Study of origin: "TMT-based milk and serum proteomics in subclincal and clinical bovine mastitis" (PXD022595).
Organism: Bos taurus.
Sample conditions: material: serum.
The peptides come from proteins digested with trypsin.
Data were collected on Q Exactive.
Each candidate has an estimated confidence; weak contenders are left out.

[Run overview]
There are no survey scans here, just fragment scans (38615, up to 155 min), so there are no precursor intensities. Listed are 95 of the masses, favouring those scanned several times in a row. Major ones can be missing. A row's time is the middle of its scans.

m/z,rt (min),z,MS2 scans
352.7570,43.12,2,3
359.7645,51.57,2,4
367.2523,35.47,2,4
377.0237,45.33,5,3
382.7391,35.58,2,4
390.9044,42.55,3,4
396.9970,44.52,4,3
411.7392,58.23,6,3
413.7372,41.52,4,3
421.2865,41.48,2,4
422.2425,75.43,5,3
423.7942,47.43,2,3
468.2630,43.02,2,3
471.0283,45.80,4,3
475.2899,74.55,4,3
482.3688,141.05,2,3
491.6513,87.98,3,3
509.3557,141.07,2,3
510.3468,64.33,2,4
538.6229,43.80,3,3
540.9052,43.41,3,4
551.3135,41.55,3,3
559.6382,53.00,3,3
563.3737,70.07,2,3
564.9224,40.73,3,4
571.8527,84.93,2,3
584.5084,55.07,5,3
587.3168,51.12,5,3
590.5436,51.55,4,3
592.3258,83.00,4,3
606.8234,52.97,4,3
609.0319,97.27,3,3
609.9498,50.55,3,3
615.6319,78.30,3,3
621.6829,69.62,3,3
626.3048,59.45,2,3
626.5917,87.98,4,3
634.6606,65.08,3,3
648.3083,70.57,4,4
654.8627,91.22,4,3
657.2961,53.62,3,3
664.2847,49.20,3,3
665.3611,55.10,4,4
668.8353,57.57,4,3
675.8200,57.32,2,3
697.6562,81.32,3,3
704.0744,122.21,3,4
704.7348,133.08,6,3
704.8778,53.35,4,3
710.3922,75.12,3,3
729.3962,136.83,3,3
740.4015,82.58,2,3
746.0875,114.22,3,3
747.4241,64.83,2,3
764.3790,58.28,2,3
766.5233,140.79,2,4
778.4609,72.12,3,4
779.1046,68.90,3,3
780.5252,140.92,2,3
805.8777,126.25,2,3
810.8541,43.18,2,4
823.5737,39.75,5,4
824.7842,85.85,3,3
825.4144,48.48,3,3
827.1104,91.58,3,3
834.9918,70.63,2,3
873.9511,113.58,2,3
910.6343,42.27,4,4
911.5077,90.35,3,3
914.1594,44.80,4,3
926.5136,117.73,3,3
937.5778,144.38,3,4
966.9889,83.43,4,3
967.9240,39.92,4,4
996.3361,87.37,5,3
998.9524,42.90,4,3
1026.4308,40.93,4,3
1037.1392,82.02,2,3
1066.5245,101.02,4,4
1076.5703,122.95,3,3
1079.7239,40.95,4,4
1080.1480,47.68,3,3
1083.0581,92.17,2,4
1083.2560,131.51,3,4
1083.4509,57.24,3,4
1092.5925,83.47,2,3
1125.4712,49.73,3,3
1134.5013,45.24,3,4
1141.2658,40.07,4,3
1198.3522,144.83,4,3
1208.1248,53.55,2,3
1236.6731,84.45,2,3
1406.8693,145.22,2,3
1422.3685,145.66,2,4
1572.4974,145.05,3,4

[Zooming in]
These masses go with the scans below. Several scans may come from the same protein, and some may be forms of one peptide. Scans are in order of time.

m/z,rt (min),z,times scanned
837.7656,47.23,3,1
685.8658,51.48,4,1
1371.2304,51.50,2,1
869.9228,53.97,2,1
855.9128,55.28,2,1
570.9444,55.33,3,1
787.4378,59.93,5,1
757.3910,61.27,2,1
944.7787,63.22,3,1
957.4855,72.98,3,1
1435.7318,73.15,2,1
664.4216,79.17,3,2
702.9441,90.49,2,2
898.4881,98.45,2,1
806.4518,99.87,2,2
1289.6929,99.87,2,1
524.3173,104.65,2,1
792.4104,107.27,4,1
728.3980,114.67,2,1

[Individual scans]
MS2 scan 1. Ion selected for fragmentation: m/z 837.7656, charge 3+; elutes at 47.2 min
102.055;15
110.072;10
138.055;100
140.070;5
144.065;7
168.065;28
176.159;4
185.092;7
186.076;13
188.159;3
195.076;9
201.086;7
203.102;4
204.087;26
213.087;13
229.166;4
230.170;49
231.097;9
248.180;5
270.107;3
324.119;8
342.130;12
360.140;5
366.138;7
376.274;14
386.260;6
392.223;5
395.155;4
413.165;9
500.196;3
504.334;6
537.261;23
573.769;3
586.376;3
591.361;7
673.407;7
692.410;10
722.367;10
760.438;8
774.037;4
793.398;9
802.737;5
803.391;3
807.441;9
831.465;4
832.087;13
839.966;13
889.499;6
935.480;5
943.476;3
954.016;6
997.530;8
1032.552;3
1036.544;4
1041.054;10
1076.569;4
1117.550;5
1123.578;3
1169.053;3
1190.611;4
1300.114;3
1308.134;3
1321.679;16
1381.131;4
Plausible peptides:
- ETEASSEVK[+229.1629]PTSTQDTSQK[+229.1629] [almost certain, 99%]
Protein: Complement factor I (CFI, A0A3Q1MIF4)
Fragment matches: 230.170 intact tag, 1321.679 y10+, 102.055 a1+, 376.274 y1+, 832.087 parent-NH3+++, 839.966 y11++, 213.087 b2-H2O+, 342.130 b3-H2O+, 692.410 y4+, 1041.054 y15++, 807.441 y5+, 413.165 b4-H2O+, 231.097 b2+, 997.530 y14++, 591.361 y3+, 673.407 internal SEVK[+229.1629], 504.334 y2+, 889.499 y12++, 954.016 y13++, 360.140 b3+, 203.102 a2+, 1036.544 y7+, 1190.611 b9+, 831.465 y11-NH3++, 1076.569 y16++, 586.376 internal EVK[+229.1629], 1123.578 y8+, 1032.552 y15-NH3++, 500.196 b5-H2O+

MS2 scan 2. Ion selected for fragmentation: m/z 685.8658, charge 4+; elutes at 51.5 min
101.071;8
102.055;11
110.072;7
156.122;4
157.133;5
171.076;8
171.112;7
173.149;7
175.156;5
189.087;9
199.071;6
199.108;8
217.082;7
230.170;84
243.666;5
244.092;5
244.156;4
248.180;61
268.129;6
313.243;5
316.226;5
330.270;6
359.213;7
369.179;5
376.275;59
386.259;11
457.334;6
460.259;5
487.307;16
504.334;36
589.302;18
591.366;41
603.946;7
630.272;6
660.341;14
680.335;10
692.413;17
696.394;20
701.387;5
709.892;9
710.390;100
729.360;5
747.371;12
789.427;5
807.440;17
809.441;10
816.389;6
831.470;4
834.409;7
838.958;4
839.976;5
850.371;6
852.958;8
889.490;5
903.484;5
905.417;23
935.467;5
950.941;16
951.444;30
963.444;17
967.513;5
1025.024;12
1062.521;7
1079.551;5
Relative to scan 1, the neutral mass is about 229.16 Da heavier. Recurring here: scan 1's y1+, y2+, y3+, y4+, y5+ and y11++. Shifted by that mass: that scan's b2+ to 460.259, b3+ to 589.302.
Plausible peptides:
- [+229.1629]-ETEASSEVK[+229.1629]PTSTQDTSQK[+229.1629] [almost certain, 99%]
Protein: Complement factor I (CFI, A0A3Q1MIF4)
Fragment matches: 710.390 b9++, 230.170 intact tag, 376.275 y1+, 591.366 y3+, 504.334 y2+, 589.302 b3+, 807.440 y5+, 692.413 y4+, 963.444 b7+, 487.307 y2-NH3+, 660.341 b4+, 1025.024 b15++, 747.371 b5+, 102.055 imm(E), 809.441 b11++, 189.087 internal TS, 199.108 internal PT, 171.076 internal TS-H2O, 852.958 b12++, 101.071 imm(Q), 359.213 b1+, 217.082 internal SE, 1062.521 b8+, 171.112 internal PT-CO, 834.409 b6+, 630.272 internal PTSTQD, 816.389 b6-H2O+, 457.334 internal VK[+229.1629], 199.071 internal SE-H2O, 967.513 b14++, 729.360 b5-H2O+, 839.976 y11++, 460.259 b2+, 701.387 b9-H2O++, 903.484 b13++, 789.427 y5-H2O+, 244.092 internal QD, 244.156 y2-NH3++

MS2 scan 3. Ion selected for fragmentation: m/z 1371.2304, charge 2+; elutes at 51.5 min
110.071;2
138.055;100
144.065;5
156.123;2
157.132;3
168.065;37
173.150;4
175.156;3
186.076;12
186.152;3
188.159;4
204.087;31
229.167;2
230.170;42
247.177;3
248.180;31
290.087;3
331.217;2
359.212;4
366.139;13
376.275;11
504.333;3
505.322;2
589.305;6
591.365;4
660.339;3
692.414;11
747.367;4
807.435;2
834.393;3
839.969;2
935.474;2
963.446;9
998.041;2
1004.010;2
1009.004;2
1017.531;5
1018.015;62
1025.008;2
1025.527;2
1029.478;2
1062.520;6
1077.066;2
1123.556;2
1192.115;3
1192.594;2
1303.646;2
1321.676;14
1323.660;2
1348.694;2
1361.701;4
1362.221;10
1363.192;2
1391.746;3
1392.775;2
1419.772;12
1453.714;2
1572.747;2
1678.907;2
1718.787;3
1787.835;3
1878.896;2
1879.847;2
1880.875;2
Plausible peptides:
- [+229.1629]-ETEASSEVK[+229.1629]PTSTQDTSQK[+229.1629] at M+1 [almost certain, 99%]
Protein: Complement factor I (CFI, A0A3Q1MIF4)
Fragment matches: 230.170 intact tag, 1321.676 y10+, 1419.772 b9+, 692.414 y4+, 376.275 y1+, 1362.221 parent-NH3++, 963.446 b7+, 589.305 b3+, 1062.520 b8+, 1361.701 parent-H2O++, 359.212 b1+, 591.365 y3+, 747.367 b5+, 660.339 b4+, 834.393 b6+, 504.333 y2+, 331.217 a1+, 807.435 y5+, 1025.008 b15++, 839.969 y11++

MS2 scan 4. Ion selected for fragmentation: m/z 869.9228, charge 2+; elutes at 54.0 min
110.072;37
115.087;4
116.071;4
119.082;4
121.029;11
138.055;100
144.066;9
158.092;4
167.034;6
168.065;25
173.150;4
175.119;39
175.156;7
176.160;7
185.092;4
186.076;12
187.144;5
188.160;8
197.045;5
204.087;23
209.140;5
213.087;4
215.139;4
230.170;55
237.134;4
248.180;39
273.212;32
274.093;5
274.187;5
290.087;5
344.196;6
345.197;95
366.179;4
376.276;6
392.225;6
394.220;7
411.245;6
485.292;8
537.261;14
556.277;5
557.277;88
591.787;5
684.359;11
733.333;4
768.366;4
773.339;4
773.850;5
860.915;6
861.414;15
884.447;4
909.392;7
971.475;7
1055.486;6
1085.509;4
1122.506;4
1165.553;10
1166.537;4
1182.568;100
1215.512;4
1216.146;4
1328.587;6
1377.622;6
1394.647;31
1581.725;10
Plausible peptides:
- [+229.1629]-DPDPNSAEC[+57.0215]LHVR [almost certain, 99%]
Protein: Complement factor I (CFI, A0A3Q1MIF4)
Fragment matches: 1182.568 y10+, 345.197 b1+, 557.277 b3+, 230.170 intact tag, 175.119 y1+, 110.072 imm(H), 1394.647 y12+, 861.414 parent-NH3++, 684.359 y5+, 394.220 y3-NH3+, 971.475 y8+, 860.915 parent-H2O++, 411.245 y3+, 1055.486 b8+, 1377.622 y12-NH3+, 1328.587 b10+, 274.187 y2+, 591.787 y10++, 209.140 internal HV-CO, 1085.509 y9+, 884.447 y7+, 158.092 y1-NH3+, 733.333 b11++, 185.092 internal PD-CO, 1215.512 b9+, 768.366 b5+, 237.134 internal HV, 213.087 internal PD

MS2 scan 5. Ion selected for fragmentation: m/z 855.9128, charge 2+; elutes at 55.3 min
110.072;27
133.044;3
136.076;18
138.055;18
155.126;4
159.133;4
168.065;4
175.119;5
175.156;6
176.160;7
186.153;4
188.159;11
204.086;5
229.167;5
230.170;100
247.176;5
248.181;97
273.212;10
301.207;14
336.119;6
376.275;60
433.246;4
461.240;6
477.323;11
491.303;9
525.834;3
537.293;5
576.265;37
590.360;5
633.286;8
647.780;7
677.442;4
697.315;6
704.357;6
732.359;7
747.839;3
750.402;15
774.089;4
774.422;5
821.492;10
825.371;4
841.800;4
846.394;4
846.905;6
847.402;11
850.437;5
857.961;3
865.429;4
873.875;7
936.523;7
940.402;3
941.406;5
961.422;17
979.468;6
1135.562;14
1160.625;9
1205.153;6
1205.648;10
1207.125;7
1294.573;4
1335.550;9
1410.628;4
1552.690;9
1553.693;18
Plausible peptides:
- [+229.1629]-AC[+57.0215]DGVNDC[+57.0215]VDK[+229.1629] [almost certain, 99%]
Protein: Complement factor I (CFI, A0A3Q1MIF4)
Fragment matches: 230.170 intact tag, 376.275 y1+, 576.265 b3+, 961.422 b7+, 750.402 y4+, 1135.562 y8+, 301.207 b1+, 847.402 parent-NH3++, 273.212 a1+, 1335.550 b10+, 491.303 y2+, 633.286 b4+, 732.359 b5+, 704.357 a5+, 461.240 b2+, 979.468 y6+, 846.905 parent-H2O++, 865.429 y5+, 846.394 b6+, 1410.628 y10+, 433.246 a2+, 133.044 imm(C(cam))

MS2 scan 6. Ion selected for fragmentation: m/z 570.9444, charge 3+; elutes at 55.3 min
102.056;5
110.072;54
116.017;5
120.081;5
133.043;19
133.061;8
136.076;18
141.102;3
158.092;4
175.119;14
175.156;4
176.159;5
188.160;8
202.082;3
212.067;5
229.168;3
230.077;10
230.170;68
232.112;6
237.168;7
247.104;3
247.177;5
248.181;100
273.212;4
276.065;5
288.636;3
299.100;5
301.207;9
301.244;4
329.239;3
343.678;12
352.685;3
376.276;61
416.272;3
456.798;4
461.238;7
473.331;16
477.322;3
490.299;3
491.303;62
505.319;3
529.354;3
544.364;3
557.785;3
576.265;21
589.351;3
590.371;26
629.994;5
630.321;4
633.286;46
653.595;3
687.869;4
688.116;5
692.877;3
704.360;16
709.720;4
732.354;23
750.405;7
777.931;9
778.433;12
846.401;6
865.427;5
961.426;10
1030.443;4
The same neutral mass as scan 5, in a different charge state and at about the same time. Recurring here: scan 5's b4+, b5+, b6+, b7+, y1+, y2+, y4+ and y5+.
Plausible peptides:
- [+229.1629]-AC[+57.0215]DGVNDC[+57.0215]VDK[+229.1629] [almost certain, 99%]
Protein: Complement factor I (CFI, A0A3Q1MIF4)
Fragment matches: 230.170 intact tag, 491.303 y2+, 376.276 y1+, 633.286 b4+, 590.371 y3+, 732.354 b5+, 576.265 b3+, 133.043 imm(C(cam)), 704.360 a5+, 961.426 b7+, 301.207 b1+, 750.405 y4+, 461.238 b2+, 846.401 b6+, 865.427 y5+, 273.212 a1+

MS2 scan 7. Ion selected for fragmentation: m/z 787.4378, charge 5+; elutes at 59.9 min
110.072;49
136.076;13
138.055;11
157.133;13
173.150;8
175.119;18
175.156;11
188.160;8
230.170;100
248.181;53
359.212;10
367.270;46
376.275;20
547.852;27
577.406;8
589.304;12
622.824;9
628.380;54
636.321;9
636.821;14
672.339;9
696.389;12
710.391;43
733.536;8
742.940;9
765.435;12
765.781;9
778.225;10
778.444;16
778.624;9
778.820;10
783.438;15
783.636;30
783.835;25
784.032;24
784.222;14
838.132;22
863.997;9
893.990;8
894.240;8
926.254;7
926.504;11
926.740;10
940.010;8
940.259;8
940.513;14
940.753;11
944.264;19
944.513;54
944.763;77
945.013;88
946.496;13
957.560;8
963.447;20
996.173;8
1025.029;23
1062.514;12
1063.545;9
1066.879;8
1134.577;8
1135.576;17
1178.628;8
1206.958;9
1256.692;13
Plausible peptides:
- [+229.1629]-ETEASSEVK[+229.1629]PTSTQDTSQK[+229.1629]DFVDK[+229.1629]K[+229.1629] at M+2 [highly likely, 90%]
Protein: Complement factor I (CFI, A0A3Q1MIF4)
Fragment matches: 230.170 intact tag, 628.380 y10+++, 367.270 y2++, 710.391 b9++, 783.636 parent-NH3^5, 547.852 y5++, 783.835 parent-NH3^5 13C, 784.032 parent-NH3^5 13C2, 1025.029 b15++, 838.132 y16+++, 376.275 y1+, 963.447 b7+, 783.438 parent-H2O^5, 1256.692 y16++, 946.496 b20+++, 589.304 b3+, 1062.514 b8+, 359.212 b1+, 733.536 y2+, 1066.879 b23+++

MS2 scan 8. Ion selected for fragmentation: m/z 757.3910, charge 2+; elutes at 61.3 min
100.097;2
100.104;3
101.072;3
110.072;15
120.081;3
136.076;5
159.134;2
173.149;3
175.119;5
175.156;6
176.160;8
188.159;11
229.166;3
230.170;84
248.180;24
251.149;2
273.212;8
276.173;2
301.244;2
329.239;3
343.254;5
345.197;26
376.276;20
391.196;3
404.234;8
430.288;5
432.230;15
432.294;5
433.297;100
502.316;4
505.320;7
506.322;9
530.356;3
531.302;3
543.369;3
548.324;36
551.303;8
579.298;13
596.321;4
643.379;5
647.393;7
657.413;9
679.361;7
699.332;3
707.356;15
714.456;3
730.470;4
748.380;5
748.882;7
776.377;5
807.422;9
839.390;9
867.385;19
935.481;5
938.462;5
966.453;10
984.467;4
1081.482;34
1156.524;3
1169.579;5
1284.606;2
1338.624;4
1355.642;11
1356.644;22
Plausible peptides:
- [+229.1629]-DSFQC[+57.0215]VN[+0.9840]GK[+229.1629] [almost certain, 99%]
Protein: Complement factor I (CFI, A0A3Q1MIF4)
Fragment matches: 433.297 y2+, 230.170 intact tag, 548.324 y3+, 1081.482 b7+, 345.197 b1+, 376.276 y1+, 867.385 b5+, 432.230 b2+, 707.356 b4+, 579.298 b3+, 966.453 b6+, 839.390 a5+, 807.422 y5+, 551.303 a3+, 404.234 a2+, 647.393 y4+, 748.882 parent-NH3++, 679.361 a4+, 938.462 a6+, 1169.579 y8+, 748.380 parent-H2O++, 935.481 y6+, 101.072 imm(Q), 531.302 y3-NH3+, 120.081 imm(F)

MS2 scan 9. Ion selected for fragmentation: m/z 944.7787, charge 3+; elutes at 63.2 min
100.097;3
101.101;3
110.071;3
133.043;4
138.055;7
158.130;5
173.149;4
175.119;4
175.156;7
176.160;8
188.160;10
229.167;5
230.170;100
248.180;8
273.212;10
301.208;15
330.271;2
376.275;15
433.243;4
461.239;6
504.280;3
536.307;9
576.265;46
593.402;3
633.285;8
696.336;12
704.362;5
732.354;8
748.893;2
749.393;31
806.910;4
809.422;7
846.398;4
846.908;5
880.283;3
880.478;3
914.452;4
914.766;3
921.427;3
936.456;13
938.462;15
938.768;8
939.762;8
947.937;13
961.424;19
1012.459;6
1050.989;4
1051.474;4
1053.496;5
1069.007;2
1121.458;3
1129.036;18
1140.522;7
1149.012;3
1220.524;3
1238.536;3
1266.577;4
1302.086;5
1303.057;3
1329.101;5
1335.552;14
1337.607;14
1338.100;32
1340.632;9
Compared with scan 6, this peptide measures about 1121.50 Da heavier. Shared peaks include scan 6's b1+, b2+, b3+, b4+, b5+, b6+, b7+ and y1+.
Plausible peptides:
- [+229.1629]-AC[+57.0215]DGVNDC[+57.0215]VDK[+229.1629]SDELC[+57.0215]C[+57.0215]K[+229.1629] [almost certain, 99%]
Protein: Complement factor I (CFI, A0A3Q1MIF4)
Fragment matches: 230.170 intact tag, 576.265 b3+, 749.393 y8++, 961.424 b7+, 1129.036 y15++, 938.462 y5+, 301.208 b1+, 376.275 y1+, 1335.552 b10+, 947.937 b13++, 936.456 y11++, 696.336 y3+, 273.212 a1+, 536.307 y2+, 732.354 b5+, 633.285 b4+, 938.768 parent-H2O+++, 809.422 y4+, 1140.522 y7+, 461.239 b2+, 1012.459 b14++, 704.362 a5+, 846.908 b11++, 1053.496 y6+, 846.398 b6+, 133.043 imm(C(cam)), 806.910 y9++, 1050.989 y13++, 433.243 a2+, 1266.577 y17++, 1121.458 b8+, 1220.524 b9+, 1149.012 b16++, 1069.007 b15++

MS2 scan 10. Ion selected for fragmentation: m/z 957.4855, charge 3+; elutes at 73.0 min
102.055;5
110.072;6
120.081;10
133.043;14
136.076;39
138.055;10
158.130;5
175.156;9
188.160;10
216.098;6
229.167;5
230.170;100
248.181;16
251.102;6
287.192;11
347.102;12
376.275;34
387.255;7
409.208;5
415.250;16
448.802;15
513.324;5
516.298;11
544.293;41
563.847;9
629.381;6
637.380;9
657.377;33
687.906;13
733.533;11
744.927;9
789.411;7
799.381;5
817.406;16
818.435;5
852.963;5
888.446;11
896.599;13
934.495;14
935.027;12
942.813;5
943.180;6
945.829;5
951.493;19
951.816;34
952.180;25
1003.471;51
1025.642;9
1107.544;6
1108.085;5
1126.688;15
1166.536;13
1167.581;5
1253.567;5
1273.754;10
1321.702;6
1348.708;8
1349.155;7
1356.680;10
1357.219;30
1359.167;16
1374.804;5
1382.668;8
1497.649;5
Plausible peptides:
- [+229.1629]-GQELC[+57.0215]ADYSENTFTEYK[+229.1629]K[+229.1629] [almost certain, 99%]
Protein: Vitamin D-binding protein (GC, Q3MHN5)
Fragment matches: 230.170 intact tag, 1003.471 b7+, 544.293 b3+, 136.076 imm(Y), 951.816 parent-NH3+++, 376.275 y1+, 657.377 b4+, 415.250 b2+, 817.406 b5+, 448.802 y3++, 1126.688 y5+, 133.043 imm(C(cam)), 934.495 y11++, 1166.536 b8+, 687.906 y7++, 896.599 y3+, 347.102 internal C[+57.0215]AD, 516.298 a3+, 733.533 y2+, 888.446 b6+, 287.192 b1+, 120.081 imm(F), 1273.754 y6+, 563.847 y5++, 637.380 y6++, 744.927 y8++, 1025.642 y4+, 387.255 a2+, 789.411 a5+, 1107.544 y14++, 216.098 internal NT, 251.102 internal YS, 629.381 a4+, 1374.804 y7+, 1253.567 b9+, 102.055 imm(E), 852.963 y10++, 513.324 y4++

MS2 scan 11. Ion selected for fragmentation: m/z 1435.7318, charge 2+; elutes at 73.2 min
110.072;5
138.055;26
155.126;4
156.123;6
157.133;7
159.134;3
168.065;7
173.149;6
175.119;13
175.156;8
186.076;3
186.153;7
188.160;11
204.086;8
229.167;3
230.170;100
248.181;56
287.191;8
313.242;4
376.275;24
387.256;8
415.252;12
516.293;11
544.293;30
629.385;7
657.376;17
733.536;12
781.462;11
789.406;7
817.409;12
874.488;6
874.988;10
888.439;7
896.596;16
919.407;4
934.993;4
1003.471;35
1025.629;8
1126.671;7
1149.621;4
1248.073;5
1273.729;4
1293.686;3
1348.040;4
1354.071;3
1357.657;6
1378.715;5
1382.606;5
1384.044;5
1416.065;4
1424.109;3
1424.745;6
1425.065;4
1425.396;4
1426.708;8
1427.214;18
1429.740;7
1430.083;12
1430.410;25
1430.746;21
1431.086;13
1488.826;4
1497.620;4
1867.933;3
Same neutral mass as scan 10, in a different charge state and at about the same time. Shared peaks include scan 10's b5+, b6+, b7+, y1+, y2+, y3+, y4+ and y5+.
Plausible peptides:
- [+229.1629]-GQELC[+57.0215]ADYSENTFTEYK[+229.1629]K[+229.1629] [almost certain, 99%]
Protein: Vitamin D-binding protein (GC, Q3MHN5)
Fragment matches: 230.170 intact tag, 1003.471 b7+, 544.293 b3+, 376.275 y1+, 1427.214 parent-NH3++, 657.376 b4+, 896.596 y3+, 733.536 y2+, 415.252 b2+, 817.409 b5+, 516.293 a3+, 287.191 b1+, 387.256 a2+, 1426.708 parent-H2O++, 1025.629 y4+, 1126.671 y5+, 888.439 b6+, 629.385 a4+, 1382.606 b10+, 1248.073 b17++, 1488.826 y8+

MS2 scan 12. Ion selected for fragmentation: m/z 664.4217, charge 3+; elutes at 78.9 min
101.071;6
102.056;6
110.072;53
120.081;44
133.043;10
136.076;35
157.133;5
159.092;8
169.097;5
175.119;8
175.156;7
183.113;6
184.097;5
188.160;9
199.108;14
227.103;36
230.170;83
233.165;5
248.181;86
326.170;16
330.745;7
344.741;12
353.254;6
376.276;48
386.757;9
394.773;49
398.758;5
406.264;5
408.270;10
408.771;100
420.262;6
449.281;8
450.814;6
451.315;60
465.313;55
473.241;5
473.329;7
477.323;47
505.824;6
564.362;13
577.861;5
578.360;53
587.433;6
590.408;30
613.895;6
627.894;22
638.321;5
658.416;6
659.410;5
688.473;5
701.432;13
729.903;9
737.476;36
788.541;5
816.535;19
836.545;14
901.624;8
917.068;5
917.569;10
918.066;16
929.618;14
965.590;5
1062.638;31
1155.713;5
Plausible peptides:
- [+229.1629]-K[+229.1629]TQIPEVFLTK[+229.1629] [almost certain, 99%]
Protein: Vitamin D-binding protein (GC, Q3MHN5)
Fragment matches: 408.771 b3++, 230.170 intact tag, 465.313 b4++, 578.360 b6++, 376.276 y1+, 477.323 y2+, 120.081 imm(F), 227.103 internal PE, 737.476 y4+, 1062.638 y7+, 590.408 y3+, 627.894 b7++, 816.535 b3+, 326.170 internal PEV, 929.618 b4+, 199.108 internal PE-CO, 836.545 y5+, 701.432 b8++, 344.741 b2++, 901.624 a4+, 101.071 imm(Q), 102.056 imm(E), 587.433 b1+, 658.416 parent-H2O+++, 788.541 a3+, 965.590 y6+, 473.241 internal PEVF, 688.473 b2+, 1155.713 b6+

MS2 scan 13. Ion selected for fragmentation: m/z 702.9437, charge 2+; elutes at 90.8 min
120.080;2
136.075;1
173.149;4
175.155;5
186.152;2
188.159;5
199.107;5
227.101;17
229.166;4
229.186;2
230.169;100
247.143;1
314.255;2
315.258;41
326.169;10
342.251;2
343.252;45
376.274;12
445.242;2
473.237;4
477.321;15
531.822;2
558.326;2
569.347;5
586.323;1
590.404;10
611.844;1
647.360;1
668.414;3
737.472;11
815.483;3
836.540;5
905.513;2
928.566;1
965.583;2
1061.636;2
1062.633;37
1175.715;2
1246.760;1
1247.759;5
Relative to scan 12, this peptide measures about 586.37 Da lighter. Shared peaks include scan 12's y1+, y2+, y3+, y4+, y5+, y6+ and y7+. Shifted by that mass: scan 12's b4+ to 343.252 (b1+ here), b6+ to 569.347 (b3+ here).
Plausible peptides:
- [+229.1629]-IPEVFLTK[+229.1629] [almost certain, 99%]
Protein: Vitamin D-binding protein (GC, Q3MHN5)
Fragment matches: 230.169 intact tag, 343.252 b1+, 315.258 a1+, 1062.633 y7+, 227.101 internal PE, 477.321 y2+, 376.274 y1+, 737.472 y4+, 326.169 internal PEV, 590.404 y3+, 836.540 y5+, 569.347 b3+, 199.107 internal PE-CO, 473.237 internal PEVF, 668.414 b4+, 815.483 b5+, 120.080 imm(F), 531.822 y7++, 965.583 y6+, 928.566 b6+, 586.323 internal PEVFL, 247.143 internal VF

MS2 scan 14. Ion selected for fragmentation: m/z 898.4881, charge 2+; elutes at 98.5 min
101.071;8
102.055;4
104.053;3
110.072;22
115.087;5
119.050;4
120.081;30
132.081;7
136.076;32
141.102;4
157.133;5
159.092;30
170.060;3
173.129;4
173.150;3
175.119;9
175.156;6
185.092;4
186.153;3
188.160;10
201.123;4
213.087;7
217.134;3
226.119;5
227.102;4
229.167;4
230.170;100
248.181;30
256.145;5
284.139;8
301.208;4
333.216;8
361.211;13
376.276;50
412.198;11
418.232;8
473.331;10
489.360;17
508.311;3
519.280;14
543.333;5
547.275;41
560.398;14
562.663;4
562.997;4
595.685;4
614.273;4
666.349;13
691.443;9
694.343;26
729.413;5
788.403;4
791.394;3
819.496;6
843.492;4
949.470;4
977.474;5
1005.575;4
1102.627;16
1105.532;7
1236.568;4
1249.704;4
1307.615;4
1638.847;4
Plausible peptides:
- [+229.1629]-MGEFPWQMAIK[+229.1629] [almost certain, 99%]
Protein: Complement factor I (CFI, A0A3Q1MIF4)
Fragment matches: 230.170 intact tag, 376.276 y1+, 547.275 b3+, 159.092 imm(W), 120.081 imm(F), 694.343 b4+, 489.360 y2+, 1102.627 y7+, 519.280 a3+, 560.398 y3+, 361.211 b1+, 666.349 a4+, 412.198 internal PWQ, 691.443 y4+, 284.139 internal PW, 333.216 a1+, 418.232 b2+, 101.071 imm(Q), 1105.532 b7+, 819.496 y5+, 977.474 b6+, 256.145 internal PW-CO, 1307.615 b9+, 1236.568 b8+, 1249.704 y8+, 102.055 imm(E), 1005.575 y6+, 614.273 internal PWQMA, 791.394 b5+, 104.053 imm(M)

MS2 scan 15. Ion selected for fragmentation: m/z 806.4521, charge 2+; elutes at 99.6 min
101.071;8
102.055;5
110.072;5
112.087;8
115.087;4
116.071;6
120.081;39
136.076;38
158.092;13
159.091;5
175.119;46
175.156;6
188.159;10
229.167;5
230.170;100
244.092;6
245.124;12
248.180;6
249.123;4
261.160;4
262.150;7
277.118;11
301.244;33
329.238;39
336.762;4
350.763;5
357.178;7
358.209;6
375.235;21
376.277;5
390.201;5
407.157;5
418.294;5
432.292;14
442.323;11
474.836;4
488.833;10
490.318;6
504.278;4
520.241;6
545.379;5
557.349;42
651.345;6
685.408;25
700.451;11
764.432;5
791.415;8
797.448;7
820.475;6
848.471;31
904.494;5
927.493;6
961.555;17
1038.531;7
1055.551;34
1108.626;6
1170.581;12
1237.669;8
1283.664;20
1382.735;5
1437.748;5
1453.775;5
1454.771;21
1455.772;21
Plausible peptides:
- [+229.1629]-VLDQYIFELSR [almost certain, 99%]
Protein: Vitamin D-binding protein (GC, Q3MHN5)
Fragment matches: 230.170 intact tag, 175.119 y1+, 557.349 b3+, 120.081 imm(F), 329.238 b1+, 136.076 imm(Y), 1055.551 y8+, 301.244 a1+, 848.471 b5+, 685.408 b4+, 375.235 y3+, 1283.664 y10+, 961.555 b6+, 158.092 y1-NH3+, 245.124 y2-NH3+, 1170.581 y9+, 442.323 b2+, 277.118 internal FE, 1237.669 b8+, 112.087 imm(R-NH3), 101.071 imm(Q), 1038.531 y8-NH3+, 262.150 y2+, 797.448 parent-H2O++, 357.178 internal LDQ, 820.475 a5+, 651.345 y5+, 358.209 y3-NH3+, 1108.626 b7+, 520.241 internal LDQY, 927.493 y7+, 244.092 internal DQ, 102.055 imm(E), 407.157 internal DQY, 390.201 internal IFE, 764.432 y6+, 504.278 y4+, 261.160 internal IF, 249.123 internal FE-CO

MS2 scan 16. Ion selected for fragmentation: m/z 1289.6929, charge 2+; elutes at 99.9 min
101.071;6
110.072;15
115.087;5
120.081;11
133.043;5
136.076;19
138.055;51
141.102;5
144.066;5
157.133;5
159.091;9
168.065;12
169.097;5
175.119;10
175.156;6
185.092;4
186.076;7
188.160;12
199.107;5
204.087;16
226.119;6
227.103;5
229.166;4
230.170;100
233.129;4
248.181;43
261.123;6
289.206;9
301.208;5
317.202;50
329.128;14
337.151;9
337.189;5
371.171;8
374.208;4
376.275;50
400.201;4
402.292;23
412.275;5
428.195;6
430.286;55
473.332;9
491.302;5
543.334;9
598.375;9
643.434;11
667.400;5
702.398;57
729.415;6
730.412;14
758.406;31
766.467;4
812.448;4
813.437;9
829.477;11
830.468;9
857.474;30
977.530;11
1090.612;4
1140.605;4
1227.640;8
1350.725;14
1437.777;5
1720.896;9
Plausible peptides:
- [+229.1629]-SIPAC[+57.0215]VPWSPYLFQPNDK[+229.1629] at M+1 [almost certain, 99%]
Protein: Complement factor I (CFI, A0A3Q1MIF4)
Fragment matches: 230.170 intact tag, 702.398 y4+, 430.286 b2+, 317.202 b1+, 376.275 y1+, 758.406 b5+, 857.474 b6+, 402.292 a2+, 136.076 imm(Y), 1350.725 y9+, 730.412 a5+, 329.128 internal PAC[+57.0215], 120.081 imm(F), 829.477 a6+, 977.530 y6+, 813.437 y5-NH3+, 159.091 imm(W), 1720.896 y12+, 598.375 b4+, 289.206 a1+, 1227.640 b9+, 371.171 internal PWS, 261.123 internal PY, 226.119 internal QP, 428.195 internal PAC[+57.0215]V, 101.071 imm(Q), 412.275 b2-H2O+, 169.097 internal PA, 133.043 imm(C(cam)), 491.302 y2+, 141.102 internal PA-CO, 812.448 y5-H2O+, 1090.612 y7+, 233.129 internal PY-CO, 1140.605 b8+, 374.208 internal PYL, 185.092 internal SP

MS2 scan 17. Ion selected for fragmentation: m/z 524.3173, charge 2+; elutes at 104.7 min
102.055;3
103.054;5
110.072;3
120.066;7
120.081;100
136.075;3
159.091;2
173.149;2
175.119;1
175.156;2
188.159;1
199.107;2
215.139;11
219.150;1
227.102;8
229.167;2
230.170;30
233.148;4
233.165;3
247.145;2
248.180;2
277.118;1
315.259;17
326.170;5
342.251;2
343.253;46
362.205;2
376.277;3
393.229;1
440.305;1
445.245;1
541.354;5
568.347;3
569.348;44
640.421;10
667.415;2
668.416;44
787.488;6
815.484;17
Against scan 13, the neutral mass is about 357.25 Da lighter. Shared peaks include that scan's b1+, b3+, b4+ and b5+. Shifted by that mass: that scan's y2+ to 120.066 (y1+ here), y3+ to 233.148 (y2+ here).
Plausible peptides:
- [+229.1629]-IPEVFLT [almost certain, 99%]
Protein: Vitamin D-binding protein (GC, Q3MHN5)
Fragment matches: 120.081 imm(F), 343.253 b1+, 668.416 b4+, 569.348 b3+, 230.170 intact tag, 315.259 a1+, 815.484 b5+, 215.139 y2-H2O+, 640.421 a4+, 227.102 internal PE, 120.066 y1+, 787.488 a5+, 326.170 internal PEV, 541.354 a3+, 233.148 y2+, 102.055 y1-H2O+, 362.205 y3-H2O+, 247.145 internal VF, 199.107 internal PE-CO, 440.305 b2+, 219.150 internal VF-CO

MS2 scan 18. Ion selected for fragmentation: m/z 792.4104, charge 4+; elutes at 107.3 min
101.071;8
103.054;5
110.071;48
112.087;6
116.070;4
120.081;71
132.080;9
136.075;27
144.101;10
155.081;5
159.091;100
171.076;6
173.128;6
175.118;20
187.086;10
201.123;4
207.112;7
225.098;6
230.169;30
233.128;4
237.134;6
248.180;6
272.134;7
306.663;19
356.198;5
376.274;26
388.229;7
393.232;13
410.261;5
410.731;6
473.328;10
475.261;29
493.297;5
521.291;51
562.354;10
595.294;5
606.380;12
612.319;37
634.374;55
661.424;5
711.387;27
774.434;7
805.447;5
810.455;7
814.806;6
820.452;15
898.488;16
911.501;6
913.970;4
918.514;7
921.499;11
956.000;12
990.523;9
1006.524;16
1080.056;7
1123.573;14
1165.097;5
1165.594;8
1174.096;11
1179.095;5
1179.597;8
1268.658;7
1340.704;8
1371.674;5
Plausible peptides:
- [+229.1629]-YQIWTSFTDWLRPGFQTVVHSVNR [highly likely, 90%]
Protein: Complement factor I (CFI, A0A3Q1MIF4)
Fragment matches: 159.091 imm(W), 120.081 imm(F), 634.374 b3+, 521.291 b2+, 110.071 imm(H), 612.319 y5+, 230.169 intact tag, 475.261 y4+, 711.387 y6+, 136.075 imm(Y), 175.118 y1+, 306.663 y5++, 898.488 y15++, 1006.524 y17++, 820.452 b4+, 1123.573 y19++, 393.232 b1+, 956.000 y16++, 606.380 a3+, 1174.096 y20++, 921.499 b5+, 990.523 b6-H2O+, 101.071 imm(Q), 1165.594 y20-NH3++, 1340.704 y12+, 1179.597 b17++ 13C, 1080.056 y18++, 388.229 y3+, 272.134 y2-NH3+, 810.455 y7+, 911.501 y8+, 237.134 internal VH, 112.087 imm(R-NH3), 173.128 internal TV-CO, 225.098 internal HS, 356.198 y6++, 805.447 y14++, 1371.674 b9+, 595.294 y5-NH3+, 155.081 internal PG, 493.297 a2+, 1165.097 y20-H2O++, 1179.095 b17++, 913.970 b12++, 201.123 internal TV

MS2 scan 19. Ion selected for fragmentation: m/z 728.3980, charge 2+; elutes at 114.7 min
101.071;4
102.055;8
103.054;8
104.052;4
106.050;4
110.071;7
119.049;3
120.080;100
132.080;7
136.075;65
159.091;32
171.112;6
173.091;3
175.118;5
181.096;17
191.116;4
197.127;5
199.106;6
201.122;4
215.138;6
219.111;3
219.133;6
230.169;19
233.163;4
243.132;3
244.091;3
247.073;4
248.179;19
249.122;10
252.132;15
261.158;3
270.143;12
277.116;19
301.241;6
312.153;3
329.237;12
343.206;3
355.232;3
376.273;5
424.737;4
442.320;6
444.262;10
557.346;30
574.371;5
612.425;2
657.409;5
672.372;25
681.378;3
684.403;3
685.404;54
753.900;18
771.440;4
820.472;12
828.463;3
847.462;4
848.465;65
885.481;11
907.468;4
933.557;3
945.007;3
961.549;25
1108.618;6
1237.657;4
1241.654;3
Relative to scan 15, this peptide measures about 156.11 Da lighter. Recurring here: scan 15's b1+, b2+, b3+, b4+, b5+, b6+, b7+ and b8+. Shifted by that mass: scan 15's y3+ to 219.133 (y2+ here).
Plausible peptides:
- [+229.1629]-VLDQYIFELS [almost certain, 99%]
Protein: Vitamin D-binding protein (GC, Q3MHN5)
Fragment matches: 120.080 imm(F), 848.465 b5+, 136.075 imm(Y), 685.404 b4+, 557.346 b3+, 961.549 b6+, 277.116 internal FE, 230.169 intact tag, 820.472 a5+, 329.237 b1+, 249.122 internal FE-CO, 102.055 imm(E), 219.133 y2+, 215.138 internal EL-CO, 301.241 a1+, 442.320 b2+, 1108.618 b7+, 657.409 a4+, 1237.657 b8+, 106.050 y1+, 201.122 y2-H2O+, 101.071 imm(Q), 233.163 internal IF-CO, 261.158 internal IF, 933.557 a6+, 243.132 internal EL, 244.091 internal DQ

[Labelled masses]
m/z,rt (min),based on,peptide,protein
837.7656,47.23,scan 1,ETEASSEVK[+229.1629]PTSTQDTSQK[+229.1629],CFI
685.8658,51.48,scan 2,[+229.1629]-ETEASSEVK[+229.1629]PTSTQDTSQK[+229.1629],CFI
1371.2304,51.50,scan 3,[+229.1629]-ETEASSEVK[+229.1629]PTSTQDTSQK[+229.1629] at M+1,CFI
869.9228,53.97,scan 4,[+229.1629]-DPDPNSAEC[+57.0215]LHVR,CFI
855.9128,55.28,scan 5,[+229.1629]-AC[+57.0215]DGVNDC[+57.0215]VDK[+229.1629],CFI
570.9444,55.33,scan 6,[+229.1629]-AC[+57.0215]DGVNDC[+57.0215]VDK[+229.1629],CFI
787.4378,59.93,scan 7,[+229.1629]-ETEASSEVK[+229.1629]PTSTQDTSQK[+229.1629]DFVDK[+229.1629]K[+229.1629] at M+2,CFI
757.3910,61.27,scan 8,[+229.1629]-DSFQC[+57.0215]VN[+0.9840]GK[+229.1629],CFI
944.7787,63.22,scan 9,[+229.1629]-AC[+57.0215]DGVNDC[+57.0215]VDK[+229.1629]SDELC[+57.0215]C[+57.0215]K[+229.1629],CFI
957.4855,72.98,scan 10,[+229.1629]-GQELC[+57.0215]ADYSENTFTEYK[+229.1629]K[+229.1629],GC
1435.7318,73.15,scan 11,[+229.1629]-GQELC[+57.0215]ADYSENTFTEYK[+229.1629]K[+229.1629],GC
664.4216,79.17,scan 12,[+229.1629]-K[+229.1629]TQIPEVFLTK[+229.1629],GC
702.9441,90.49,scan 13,[+229.1629]-IPEVFLTK[+229.1629],GC
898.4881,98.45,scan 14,[+229.1629]-MGEFPWQMAIK[+229.1629],CFI
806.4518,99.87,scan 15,[+229.1629]-VLDQYIFELSR,GC
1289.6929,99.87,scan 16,[+229.1629]-SIPAC[+57.0215]VPWSPYLFQPNDK[+229.1629] at M+1,CFI
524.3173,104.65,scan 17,[+229.1629]-IPEVFLT,GC
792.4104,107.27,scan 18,[+229.1629]-YQIWTSFTDWLRPGFQTVVHSVNR,CFI
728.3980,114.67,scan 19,[+229.1629]-VLDQYIFELS,GC

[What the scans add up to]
- Scans 1, 2, 3, 4, 5, 6, 7, 8, 9, 14, 16 and 18: 9 peptides of Complement factor I (CFI, A0A3Q1MIF4). These scans cover residues 47-71, 209-221, 260-268, 275-292, 384-394, 426-449 and 484-501 of its 618 residues.
- Scans 10, 11, 12, 13, 15, 17 and 19: 6 peptides of Vitamin D-binding protein (GC, Q3MHN5). These scans cover residues 341-362 and 402-419 of its 474 residues.